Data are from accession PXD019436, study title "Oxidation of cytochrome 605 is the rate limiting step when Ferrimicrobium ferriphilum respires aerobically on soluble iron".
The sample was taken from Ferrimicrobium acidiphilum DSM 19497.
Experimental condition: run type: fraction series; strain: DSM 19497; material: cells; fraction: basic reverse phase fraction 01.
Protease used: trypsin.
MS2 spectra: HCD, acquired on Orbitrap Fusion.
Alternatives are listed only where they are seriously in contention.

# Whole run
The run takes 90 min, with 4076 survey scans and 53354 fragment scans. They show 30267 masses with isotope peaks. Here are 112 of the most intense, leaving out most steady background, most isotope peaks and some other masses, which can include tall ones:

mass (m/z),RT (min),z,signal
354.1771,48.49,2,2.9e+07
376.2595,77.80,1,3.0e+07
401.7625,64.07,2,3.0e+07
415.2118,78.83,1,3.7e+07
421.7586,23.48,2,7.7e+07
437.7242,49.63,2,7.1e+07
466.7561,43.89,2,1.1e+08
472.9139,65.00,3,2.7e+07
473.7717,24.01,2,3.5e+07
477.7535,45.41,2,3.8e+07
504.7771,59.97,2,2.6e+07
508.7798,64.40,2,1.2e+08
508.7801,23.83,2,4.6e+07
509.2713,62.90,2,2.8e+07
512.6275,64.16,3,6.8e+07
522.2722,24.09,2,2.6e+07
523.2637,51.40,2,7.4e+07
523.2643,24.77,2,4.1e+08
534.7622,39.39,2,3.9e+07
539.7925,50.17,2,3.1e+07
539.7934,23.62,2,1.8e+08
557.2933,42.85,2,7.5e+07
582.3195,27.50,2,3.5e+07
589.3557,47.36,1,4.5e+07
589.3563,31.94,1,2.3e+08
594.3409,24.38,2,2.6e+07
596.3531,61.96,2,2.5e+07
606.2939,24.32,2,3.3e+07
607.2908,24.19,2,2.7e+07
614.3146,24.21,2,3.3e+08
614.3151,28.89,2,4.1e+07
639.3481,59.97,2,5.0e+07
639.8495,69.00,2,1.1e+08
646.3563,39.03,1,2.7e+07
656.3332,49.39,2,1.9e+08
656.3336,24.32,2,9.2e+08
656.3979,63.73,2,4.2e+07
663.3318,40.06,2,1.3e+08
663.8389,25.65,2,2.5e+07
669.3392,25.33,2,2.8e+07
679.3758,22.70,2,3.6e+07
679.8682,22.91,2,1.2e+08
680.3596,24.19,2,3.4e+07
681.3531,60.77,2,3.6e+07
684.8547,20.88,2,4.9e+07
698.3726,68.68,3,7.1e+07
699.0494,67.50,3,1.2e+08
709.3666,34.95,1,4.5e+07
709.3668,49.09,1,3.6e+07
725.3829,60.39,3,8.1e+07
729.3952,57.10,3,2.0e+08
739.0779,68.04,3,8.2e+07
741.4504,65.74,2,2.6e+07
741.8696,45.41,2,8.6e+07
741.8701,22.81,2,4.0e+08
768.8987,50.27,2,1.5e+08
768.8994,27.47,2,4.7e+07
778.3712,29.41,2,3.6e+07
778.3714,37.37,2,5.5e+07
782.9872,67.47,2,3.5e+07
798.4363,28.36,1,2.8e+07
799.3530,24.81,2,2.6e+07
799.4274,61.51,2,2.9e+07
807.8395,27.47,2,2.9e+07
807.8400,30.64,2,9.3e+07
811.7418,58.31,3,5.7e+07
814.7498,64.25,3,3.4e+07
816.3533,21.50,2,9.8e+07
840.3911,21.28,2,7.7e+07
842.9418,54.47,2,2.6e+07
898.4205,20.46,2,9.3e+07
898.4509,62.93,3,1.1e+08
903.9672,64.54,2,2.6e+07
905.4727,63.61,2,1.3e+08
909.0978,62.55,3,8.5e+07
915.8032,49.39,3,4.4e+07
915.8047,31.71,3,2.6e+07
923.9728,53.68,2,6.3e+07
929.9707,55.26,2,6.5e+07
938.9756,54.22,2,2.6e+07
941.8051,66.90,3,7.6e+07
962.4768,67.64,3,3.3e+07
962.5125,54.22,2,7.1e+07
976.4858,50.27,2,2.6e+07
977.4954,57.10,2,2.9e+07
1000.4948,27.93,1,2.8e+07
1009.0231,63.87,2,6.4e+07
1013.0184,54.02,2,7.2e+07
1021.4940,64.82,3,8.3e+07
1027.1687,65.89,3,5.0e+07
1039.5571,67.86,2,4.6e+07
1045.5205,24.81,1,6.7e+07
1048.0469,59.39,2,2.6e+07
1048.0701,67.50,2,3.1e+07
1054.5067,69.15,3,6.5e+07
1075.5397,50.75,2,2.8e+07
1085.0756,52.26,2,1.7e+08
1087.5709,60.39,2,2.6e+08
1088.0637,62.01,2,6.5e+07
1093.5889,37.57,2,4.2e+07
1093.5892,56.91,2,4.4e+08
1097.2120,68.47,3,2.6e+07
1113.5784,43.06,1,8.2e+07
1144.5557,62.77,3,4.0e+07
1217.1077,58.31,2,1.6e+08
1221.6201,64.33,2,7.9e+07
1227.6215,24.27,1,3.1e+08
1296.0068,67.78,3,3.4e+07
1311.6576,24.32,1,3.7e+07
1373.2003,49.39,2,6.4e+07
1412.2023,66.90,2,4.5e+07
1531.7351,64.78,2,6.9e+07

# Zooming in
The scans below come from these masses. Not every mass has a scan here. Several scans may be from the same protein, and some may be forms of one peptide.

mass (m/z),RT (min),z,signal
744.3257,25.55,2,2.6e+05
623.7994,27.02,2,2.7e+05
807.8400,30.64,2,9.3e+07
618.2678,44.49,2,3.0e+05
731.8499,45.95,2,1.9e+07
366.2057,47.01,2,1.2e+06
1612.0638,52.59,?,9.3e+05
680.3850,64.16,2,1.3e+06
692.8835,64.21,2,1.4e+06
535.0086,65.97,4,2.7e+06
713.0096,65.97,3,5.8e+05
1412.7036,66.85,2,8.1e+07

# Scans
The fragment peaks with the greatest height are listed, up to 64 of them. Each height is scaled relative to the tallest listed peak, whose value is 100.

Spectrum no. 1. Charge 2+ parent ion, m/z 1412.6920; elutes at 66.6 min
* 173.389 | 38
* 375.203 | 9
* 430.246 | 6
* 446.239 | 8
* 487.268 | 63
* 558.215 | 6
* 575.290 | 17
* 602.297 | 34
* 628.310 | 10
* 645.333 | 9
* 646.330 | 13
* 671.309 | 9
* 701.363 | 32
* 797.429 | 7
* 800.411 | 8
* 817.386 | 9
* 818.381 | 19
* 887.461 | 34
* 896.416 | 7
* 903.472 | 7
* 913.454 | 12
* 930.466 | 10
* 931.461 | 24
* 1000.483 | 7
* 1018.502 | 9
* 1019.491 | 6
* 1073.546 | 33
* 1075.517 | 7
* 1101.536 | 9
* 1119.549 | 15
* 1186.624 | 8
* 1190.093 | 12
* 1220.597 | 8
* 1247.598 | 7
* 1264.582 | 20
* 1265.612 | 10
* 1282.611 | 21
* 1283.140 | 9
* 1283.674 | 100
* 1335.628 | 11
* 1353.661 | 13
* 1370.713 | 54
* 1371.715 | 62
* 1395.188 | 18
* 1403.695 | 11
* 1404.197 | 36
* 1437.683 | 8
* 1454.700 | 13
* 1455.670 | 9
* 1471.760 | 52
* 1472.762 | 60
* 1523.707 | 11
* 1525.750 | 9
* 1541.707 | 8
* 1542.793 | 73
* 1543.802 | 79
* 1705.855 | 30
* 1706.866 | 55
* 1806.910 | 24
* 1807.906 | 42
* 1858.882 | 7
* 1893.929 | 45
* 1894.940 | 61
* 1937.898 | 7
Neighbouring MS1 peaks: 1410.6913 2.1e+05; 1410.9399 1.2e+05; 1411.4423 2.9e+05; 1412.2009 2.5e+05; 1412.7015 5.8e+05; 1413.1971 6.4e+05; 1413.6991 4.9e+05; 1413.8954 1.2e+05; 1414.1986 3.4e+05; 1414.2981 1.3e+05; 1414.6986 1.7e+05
Rank 1: unassigned
Several fragments fit a peptide of similar m/z: FLNAQAGDLSTYATSPIWSVVDGPWK, 2+, precursor 1412.20. Ions: 375.203 [b3], 430.246 [y3], 446.239 [b4], 487.268 [y4], 602.297 [y5], 645.333 [b6], 701.363 [y6], 817.386 [b8], 887.461 [y8], 930.466 [b9], 1073.546 [y9], 1186.624 [y10], 1283.674 [y11], 1370.713 [y12], 1471.760 [y13], 1542.793 [y14], 1705.855 [y15], 1806.910 [y16], 1893.929 [y17]

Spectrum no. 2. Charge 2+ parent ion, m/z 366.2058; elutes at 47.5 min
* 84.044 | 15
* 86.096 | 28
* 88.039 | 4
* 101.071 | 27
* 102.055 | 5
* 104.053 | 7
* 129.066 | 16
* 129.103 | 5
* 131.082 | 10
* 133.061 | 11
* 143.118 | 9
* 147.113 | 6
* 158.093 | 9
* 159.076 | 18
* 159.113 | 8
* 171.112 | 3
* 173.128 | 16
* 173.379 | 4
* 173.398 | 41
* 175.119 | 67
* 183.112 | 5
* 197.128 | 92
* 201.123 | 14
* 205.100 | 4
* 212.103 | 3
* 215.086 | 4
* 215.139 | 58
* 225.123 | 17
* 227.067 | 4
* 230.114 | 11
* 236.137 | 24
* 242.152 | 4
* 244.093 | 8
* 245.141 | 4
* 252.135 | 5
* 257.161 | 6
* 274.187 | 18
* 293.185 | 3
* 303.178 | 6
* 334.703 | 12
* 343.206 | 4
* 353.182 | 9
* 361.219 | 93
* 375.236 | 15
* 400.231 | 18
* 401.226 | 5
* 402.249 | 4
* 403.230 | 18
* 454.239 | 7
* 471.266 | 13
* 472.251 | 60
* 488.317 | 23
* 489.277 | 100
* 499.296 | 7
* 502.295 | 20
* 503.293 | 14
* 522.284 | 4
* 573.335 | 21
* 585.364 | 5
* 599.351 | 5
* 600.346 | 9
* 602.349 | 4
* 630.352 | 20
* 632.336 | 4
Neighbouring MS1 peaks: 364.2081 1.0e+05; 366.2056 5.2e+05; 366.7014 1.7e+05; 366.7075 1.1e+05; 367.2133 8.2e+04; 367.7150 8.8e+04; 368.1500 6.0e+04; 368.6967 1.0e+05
Rank 1: TGAVIDR
Assignment confidence: moderate, 75%
Competing matches: other - very low, 25%
From: Elongation factor P (efp, A0A0D8FR86), if the peptide is right
Peak annotations: 86.096 [immonium L/I], 88.039 [immonium D], 131.082 [a2], 158.093 [y1-NH3], 159.076 [b2], 175.119 [y1], 212.103 [b3-H2O], 230.114 [b3], 403.230 [y3], 502.295 [y4], 573.335 [y5], 630.352 [y6]

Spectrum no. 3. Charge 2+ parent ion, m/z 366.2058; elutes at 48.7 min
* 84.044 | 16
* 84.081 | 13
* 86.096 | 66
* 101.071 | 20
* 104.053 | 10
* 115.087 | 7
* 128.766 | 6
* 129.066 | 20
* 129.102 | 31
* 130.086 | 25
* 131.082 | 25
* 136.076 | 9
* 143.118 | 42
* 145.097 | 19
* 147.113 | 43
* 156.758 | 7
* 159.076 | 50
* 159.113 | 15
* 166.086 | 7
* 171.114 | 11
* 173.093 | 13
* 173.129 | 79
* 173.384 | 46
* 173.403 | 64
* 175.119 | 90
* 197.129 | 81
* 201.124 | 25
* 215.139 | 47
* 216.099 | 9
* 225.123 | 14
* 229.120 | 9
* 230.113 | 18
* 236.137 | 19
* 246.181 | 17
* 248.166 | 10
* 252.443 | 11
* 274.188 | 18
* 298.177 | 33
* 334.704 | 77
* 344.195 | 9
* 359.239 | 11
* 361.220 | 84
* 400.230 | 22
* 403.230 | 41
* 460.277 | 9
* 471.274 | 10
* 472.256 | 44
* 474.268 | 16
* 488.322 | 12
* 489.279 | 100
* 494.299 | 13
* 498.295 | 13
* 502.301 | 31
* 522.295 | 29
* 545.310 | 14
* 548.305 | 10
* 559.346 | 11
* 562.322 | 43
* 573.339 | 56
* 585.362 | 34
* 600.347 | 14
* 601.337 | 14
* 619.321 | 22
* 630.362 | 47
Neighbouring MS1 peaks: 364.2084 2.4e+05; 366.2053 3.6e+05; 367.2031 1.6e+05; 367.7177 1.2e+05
Rank 1: TGAVIDR
Assignment confidence: moderate, 70%
Competing matches: other - very low, 30%
From: Elongation factor P (efp, A0A0D8FR86), if the peptide is right
Peak annotations: 86.096 [immonium L/I], 131.082 [a2], 159.076 [b2], 175.119 [y1], 230.113 [b3], 403.230 [y3], 502.301 [y4], 573.339 [y5], 630.362 [y6]

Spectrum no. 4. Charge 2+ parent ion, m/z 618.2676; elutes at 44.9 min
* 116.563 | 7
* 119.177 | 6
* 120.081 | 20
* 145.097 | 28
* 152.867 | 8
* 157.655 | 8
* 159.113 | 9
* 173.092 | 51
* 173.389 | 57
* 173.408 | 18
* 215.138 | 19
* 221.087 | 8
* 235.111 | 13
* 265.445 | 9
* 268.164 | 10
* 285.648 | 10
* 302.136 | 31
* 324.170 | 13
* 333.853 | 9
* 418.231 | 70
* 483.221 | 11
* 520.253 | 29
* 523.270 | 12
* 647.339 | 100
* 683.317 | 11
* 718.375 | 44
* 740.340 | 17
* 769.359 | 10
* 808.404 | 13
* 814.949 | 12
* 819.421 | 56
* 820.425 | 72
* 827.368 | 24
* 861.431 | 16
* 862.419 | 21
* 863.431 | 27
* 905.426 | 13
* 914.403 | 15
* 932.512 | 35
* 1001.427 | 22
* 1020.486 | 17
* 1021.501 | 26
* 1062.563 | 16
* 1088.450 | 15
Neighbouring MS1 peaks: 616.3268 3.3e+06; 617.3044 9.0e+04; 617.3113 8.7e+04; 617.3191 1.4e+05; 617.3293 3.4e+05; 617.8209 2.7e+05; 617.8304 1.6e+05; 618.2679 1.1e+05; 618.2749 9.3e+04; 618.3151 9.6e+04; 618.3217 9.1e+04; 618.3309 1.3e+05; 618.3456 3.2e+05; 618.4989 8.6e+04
Rank 1: FSSSSGYGGGSSR
Assignment confidence: very high, 99%
From: Keratin, type I cytoskeletal 9 (KRT9, P35527, Homo sapiens) (or a close relative), a common contaminant
Peak annotations: 120.081 [immonium F], 235.111 [b2], 520.253 [y6], 683.317 [y7], 740.340 [y8], 827.368 [y9], 914.403 [y10], 1001.427 [y11]

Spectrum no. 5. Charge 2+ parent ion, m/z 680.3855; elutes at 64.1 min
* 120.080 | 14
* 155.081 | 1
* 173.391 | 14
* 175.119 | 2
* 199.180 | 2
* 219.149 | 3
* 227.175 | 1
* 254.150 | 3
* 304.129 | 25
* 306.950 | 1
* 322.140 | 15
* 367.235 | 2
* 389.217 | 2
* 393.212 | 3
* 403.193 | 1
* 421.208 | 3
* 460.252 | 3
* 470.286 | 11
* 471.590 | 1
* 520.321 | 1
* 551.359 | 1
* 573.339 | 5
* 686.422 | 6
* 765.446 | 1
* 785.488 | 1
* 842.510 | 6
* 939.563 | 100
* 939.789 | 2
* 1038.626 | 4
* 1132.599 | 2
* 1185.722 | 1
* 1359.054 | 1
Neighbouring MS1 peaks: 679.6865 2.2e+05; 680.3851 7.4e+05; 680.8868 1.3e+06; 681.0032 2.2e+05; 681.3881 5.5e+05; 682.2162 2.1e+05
Rank 1: SSFVPGVLLAVDR
Assignment confidence: very high, 99%
From: 4-hydroxy-tetrahydrodipicolinate reductase (dapB, A0A0D8FWD4)
Peak annotations: 120.080 [immonium F], 155.081 [internal-PG], 175.119 [y1], 199.180 [internal-LL-CO], 227.175 [internal-LL], 254.150 [internal-VPG], 304.129 [b3-H2O], 322.140 [b3], 367.235 [internal-PGVL], 389.217 [y3], 393.212 [a4], 403.193 [b4-H2O], 421.208 [b4], 460.252 [y4], 470.286 [y9++], 551.359 [internal-PGVLLA], 573.339 [y5], 686.422 [y6], 785.488 [y7], 842.510 [y8], 939.563 [y9], 1038.626 [y10]

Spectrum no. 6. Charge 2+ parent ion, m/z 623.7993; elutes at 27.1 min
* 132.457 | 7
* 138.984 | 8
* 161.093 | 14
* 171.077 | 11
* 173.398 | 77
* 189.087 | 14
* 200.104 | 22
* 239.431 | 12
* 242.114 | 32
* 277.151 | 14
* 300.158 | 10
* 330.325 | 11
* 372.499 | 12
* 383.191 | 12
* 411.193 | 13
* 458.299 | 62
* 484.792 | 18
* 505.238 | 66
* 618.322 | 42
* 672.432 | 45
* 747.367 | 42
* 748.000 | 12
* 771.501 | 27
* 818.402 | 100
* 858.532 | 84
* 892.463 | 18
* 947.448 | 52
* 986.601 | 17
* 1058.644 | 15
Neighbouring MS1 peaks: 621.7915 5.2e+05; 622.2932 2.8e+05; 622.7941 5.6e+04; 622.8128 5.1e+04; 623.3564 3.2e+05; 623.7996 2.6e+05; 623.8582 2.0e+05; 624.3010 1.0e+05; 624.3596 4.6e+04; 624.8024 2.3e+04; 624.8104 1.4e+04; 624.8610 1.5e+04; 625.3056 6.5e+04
Rank 1: ADLEAELGSEGR
Assignment confidence: high, 90%
From: Phosphoglucosamine mutase (glmM, A0A0D8FWV7)
Peak annotations: 300.158 [b3], 411.193 [b4-H2O], 505.238 [y5], 618.322 [y6], 747.367 [y7], 818.402 [y8], 947.448 [y9]

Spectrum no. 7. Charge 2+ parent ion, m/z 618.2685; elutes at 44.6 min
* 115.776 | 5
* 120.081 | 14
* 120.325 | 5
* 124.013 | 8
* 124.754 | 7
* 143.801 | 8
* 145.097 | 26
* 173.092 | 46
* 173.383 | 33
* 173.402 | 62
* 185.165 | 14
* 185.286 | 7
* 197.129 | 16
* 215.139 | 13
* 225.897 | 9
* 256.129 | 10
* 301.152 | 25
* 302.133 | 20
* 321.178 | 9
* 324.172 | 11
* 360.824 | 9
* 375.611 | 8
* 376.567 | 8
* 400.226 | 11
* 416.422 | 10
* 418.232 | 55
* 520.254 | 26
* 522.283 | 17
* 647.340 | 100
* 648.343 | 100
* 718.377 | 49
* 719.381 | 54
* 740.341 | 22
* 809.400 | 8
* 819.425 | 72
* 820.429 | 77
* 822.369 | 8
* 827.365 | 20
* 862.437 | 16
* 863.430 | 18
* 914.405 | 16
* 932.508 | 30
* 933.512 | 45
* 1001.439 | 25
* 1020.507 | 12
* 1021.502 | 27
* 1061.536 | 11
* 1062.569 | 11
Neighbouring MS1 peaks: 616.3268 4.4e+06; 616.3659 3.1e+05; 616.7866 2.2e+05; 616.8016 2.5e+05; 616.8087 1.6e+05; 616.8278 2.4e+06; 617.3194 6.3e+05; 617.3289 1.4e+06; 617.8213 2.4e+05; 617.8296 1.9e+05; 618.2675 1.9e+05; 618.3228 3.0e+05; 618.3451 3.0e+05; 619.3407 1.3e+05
Same precursor as scan 4 and at about the same time. Recurring here: that scan's y6, y8, y9, y10 and y11.
Rank 1: FSSSSGYGGGSSR
Assignment confidence: high, 90%
From: Keratin, type I cytoskeletal 9 (KRT9, P35527, Homo sapiens) (or a close relative), a common contaminant
Peak annotations: 120.081 [immonium F], 520.254 [y6], 740.341 [y8], 827.365 [y9], 914.405 [y10], 1001.439 [y11]

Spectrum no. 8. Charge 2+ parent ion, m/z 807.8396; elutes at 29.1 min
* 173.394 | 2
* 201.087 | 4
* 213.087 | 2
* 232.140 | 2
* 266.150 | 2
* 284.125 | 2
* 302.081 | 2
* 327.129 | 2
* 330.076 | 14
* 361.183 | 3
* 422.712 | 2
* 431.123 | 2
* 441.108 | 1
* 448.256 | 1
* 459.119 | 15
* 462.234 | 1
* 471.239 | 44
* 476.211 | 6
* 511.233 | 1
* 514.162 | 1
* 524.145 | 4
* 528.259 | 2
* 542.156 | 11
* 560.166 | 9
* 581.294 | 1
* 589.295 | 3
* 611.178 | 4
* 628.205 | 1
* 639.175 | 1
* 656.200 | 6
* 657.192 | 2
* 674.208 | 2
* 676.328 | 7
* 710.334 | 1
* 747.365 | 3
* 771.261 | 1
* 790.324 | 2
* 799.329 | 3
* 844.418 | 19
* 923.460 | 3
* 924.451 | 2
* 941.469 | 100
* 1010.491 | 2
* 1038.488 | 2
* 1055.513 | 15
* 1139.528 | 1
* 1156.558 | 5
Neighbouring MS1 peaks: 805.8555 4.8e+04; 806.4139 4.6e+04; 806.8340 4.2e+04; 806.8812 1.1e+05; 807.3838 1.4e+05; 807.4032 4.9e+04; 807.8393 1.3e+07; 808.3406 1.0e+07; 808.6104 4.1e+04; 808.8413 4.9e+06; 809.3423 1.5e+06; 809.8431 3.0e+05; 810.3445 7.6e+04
Rank 1: unknown

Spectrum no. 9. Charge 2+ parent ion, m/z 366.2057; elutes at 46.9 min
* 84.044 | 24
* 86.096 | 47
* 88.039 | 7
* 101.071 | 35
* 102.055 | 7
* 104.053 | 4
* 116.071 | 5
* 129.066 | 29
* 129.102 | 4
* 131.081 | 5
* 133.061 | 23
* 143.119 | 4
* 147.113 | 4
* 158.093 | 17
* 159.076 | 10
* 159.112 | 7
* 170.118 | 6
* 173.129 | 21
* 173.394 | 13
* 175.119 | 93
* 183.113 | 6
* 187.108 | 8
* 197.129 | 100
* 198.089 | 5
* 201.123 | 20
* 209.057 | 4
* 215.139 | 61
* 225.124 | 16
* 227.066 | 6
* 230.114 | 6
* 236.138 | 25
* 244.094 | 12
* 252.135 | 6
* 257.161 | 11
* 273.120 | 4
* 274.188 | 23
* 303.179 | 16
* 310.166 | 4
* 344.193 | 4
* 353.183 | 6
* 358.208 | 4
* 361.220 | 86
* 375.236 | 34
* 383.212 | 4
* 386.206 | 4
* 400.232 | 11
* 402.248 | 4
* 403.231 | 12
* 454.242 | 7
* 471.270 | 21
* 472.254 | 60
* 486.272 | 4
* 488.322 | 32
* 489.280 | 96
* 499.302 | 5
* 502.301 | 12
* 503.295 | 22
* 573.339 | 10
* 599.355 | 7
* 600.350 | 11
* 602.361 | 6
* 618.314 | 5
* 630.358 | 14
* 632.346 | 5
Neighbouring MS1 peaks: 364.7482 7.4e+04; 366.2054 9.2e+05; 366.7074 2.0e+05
Rank 1: TGAVIDR
Assignment confidence: moderate, 80%
Competing matches: other - very low, 20%
From: Elongation factor P (efp, A0A0D8FR86), if the peptide is right
Peak annotations: 86.096 [immonium L/I], 88.039 [immonium D], 131.081 [a2], 158.093 [y1-NH3], 159.076 [b2], 175.119 [y1], 230.114 [b3], 273.120 [y2-NH3], 386.206 [y3-NH3], 403.231 [y3], 502.301 [y4], 573.339 [y5], 630.358 [y6]

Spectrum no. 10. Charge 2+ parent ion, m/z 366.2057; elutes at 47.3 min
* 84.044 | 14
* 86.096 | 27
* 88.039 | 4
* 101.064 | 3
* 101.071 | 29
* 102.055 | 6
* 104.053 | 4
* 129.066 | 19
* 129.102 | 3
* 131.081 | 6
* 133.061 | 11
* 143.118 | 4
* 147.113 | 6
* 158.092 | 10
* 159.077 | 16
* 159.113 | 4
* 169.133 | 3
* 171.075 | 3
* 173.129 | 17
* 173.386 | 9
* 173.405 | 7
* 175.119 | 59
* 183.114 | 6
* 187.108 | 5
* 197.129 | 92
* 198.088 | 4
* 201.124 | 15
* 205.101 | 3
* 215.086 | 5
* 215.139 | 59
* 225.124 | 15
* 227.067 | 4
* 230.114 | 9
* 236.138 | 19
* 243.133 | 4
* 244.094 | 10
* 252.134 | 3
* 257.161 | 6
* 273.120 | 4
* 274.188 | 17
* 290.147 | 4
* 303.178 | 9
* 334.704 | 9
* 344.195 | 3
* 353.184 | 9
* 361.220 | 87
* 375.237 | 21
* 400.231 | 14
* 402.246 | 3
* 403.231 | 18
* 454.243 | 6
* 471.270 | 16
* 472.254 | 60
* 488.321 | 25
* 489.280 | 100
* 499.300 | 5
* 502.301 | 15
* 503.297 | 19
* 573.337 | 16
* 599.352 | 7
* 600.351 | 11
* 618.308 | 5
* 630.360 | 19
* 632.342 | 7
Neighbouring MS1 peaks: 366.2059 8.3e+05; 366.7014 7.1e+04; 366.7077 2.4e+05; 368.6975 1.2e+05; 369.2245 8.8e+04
Rank 1: TGAVIDR
Assignment confidence: high, 95%
From: Elongation factor P (efp, A0A0D8FR86)
Peak annotations: 86.096 [immonium L/I], 88.039 [immonium D], 131.081 [a2], 158.092 [y1-NH3], 159.077 [b2], 175.119 [y1], 230.114 [b3], 273.120 [y2-NH3], 290.147 [y2], 403.231 [y3], 502.301 [y4], 573.337 [y5], 630.360 [y6]

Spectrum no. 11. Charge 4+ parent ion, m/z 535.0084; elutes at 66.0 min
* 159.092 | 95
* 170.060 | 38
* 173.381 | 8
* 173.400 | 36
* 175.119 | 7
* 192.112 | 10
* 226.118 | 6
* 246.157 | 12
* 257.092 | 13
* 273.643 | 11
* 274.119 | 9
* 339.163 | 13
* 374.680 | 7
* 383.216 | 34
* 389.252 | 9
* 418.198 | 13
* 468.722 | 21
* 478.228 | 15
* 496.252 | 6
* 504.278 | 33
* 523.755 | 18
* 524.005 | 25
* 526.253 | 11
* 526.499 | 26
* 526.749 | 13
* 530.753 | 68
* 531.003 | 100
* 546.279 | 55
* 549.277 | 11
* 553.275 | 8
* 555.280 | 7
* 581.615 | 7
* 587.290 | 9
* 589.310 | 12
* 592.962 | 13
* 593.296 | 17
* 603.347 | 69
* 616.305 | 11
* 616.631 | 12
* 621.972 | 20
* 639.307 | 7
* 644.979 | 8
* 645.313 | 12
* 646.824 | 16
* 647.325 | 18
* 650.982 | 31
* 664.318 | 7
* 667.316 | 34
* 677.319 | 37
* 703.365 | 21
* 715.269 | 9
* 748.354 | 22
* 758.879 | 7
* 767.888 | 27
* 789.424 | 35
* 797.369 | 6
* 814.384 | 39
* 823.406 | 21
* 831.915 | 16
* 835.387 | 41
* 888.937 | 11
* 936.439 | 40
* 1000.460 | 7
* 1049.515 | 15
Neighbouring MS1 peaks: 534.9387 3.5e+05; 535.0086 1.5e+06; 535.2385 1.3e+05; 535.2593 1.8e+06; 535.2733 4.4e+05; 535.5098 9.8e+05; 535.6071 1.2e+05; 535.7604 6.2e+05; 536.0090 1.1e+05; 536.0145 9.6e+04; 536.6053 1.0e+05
Rank 1: WSSNQELDKLTSAMYHAR
Assignment confidence: very high, 99%
From: Heavy metal-binding domain-containing protein (FEAC_28580, A0A0D8FQK1)
Peak annotations: 159.092 [immonium W], 175.119 [y1], 192.112 [y3++], 246.157 [y2], 273.643 [y4++], 274.119 [b2], 339.163 [y5++], 374.680 [y6++], 383.216 [y3], 418.198 [y7++], 468.722 [y8++], 530.753 [prec-NH3++++], 531.003 [prec-NH3++++ 13C], 546.279 [y4], 589.310 [y10++], 592.962 [y15+++], 593.296 [y15+++ 13C], 621.972 [y16+++], 646.824 [y11++], 647.325 [y11++ 13C], 650.982 [y17+++], 677.319 [y5], 703.365 [y12++], 715.269 [b6-NH3], 748.354 [y6], 758.879 [y13-H2O++], 767.888 [y13++], 823.406 [y14-NH3++], 831.915 [y14++], 835.387 [y7], 888.937 [y15++], 936.439 [y8], 1049.515 [y9]

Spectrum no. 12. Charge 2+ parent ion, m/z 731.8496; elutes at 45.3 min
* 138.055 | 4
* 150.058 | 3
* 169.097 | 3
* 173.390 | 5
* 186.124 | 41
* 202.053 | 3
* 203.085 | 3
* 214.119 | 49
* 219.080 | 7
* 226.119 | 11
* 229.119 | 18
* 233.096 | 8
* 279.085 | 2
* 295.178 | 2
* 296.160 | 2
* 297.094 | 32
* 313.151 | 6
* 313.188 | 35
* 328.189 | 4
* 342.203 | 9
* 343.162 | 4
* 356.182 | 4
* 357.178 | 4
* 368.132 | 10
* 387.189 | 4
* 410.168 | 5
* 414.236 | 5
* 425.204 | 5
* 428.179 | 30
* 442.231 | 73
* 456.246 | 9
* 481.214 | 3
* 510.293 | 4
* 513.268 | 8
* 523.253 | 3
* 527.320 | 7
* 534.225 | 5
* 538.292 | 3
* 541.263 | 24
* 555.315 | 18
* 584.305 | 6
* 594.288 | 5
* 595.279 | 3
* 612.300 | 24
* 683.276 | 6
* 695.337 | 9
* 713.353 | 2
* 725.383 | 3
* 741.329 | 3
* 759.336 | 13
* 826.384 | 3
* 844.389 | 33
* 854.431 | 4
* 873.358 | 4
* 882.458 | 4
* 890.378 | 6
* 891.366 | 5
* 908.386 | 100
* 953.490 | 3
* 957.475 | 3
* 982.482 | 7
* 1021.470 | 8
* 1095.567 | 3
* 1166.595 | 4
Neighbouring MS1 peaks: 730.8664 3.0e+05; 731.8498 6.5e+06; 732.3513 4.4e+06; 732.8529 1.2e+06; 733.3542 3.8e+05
Rank 1: unidentified

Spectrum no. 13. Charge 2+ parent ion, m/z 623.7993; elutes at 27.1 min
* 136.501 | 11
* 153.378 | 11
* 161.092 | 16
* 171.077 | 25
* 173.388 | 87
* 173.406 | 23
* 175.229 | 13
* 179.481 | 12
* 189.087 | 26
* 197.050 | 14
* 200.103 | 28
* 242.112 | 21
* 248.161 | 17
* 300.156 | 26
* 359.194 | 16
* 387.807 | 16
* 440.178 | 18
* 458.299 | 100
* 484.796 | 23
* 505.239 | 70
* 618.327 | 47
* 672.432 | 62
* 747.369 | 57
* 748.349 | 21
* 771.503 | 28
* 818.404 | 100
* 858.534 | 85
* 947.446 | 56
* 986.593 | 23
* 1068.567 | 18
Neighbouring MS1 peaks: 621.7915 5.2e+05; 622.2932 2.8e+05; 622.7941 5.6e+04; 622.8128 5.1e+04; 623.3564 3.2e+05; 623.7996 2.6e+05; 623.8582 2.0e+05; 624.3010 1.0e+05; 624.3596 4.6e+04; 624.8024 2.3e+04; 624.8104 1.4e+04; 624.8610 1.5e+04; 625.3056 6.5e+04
The same precursor as scan 6 and at about the same time. Recurring here: that scan's b3, y5, y6, y7, y8 and y9.
Rank 1: ADLEAELGSEGR
Assignment confidence: high, 90%
From: Phosphoglucosamine mutase (glmM, A0A0D8FWV7)
Peak annotations: 300.156 [b3], 505.239 [y5], 618.327 [y6], 747.369 [y7], 818.404 [y8], 947.446 [y9]

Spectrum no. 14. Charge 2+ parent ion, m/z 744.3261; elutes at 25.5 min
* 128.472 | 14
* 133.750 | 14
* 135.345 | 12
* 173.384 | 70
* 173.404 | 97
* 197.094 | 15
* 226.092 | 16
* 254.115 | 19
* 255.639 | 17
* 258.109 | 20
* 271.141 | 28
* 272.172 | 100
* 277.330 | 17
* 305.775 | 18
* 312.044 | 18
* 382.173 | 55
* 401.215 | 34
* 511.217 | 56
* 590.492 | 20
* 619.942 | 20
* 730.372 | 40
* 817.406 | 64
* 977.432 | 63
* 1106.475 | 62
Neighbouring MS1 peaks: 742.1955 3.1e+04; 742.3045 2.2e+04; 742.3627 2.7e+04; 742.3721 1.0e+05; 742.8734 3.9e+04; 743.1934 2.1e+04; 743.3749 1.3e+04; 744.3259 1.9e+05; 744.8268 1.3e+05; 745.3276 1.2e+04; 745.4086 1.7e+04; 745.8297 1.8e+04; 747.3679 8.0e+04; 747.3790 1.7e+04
Rank 1: VN(-nh3)GQEC(cam)SSEIEPR
Assignment confidence: moderate, 65%
Competing matches: VNGQ(-nh3)EC(cam)SSEIEPR - very low, 10%; other - very low, 25%
The fragments leave the site open.
From: Carbon monoxide dehydrogenase small chain (cutS, A0A0D8FW06), if the peptide is right
Peak annotations for the first candidate: 197.094 [b2], 254.115 [b3], 258.109 [internal-QE], 272.172 [y2], 382.173 [b4], 401.215 [y3], 511.217 [b5], 730.372 [y6], 817.406 [y7], 977.432 [y8], 1106.475 [y9]

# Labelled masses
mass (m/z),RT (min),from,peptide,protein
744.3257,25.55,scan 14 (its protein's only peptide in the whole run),VN(-nh3)GQEC(cam)SSEIEPR (uncertain),"cutS, if the peptide is right (rests on one peptide)"
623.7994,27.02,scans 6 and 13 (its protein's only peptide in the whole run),ADLEAELGSEGR,glmM (rests on one peptide)
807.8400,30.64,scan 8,not assigned,-
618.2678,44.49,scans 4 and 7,FSSSSGYGGGSSR,"KRT9 of Homo sapiens (or a close relative), a contaminant"
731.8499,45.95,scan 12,not assigned,-
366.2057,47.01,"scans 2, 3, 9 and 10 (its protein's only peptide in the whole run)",TGAVIDR,efp (rests on one peptide)
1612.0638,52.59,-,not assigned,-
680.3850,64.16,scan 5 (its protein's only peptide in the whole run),SSFVPGVLLAVDR,dapB (rests on one peptide)
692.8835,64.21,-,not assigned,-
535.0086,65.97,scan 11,WSSNQELDKLTSAMYHAR,Heavy metal-binding domain-containing protein (A0A0D8FQK1)
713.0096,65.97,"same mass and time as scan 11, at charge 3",WSSNQELDKLTSAMYHAR,Heavy metal-binding domain-containing protein (A0A0D8FQK1)
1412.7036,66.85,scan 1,not assigned,-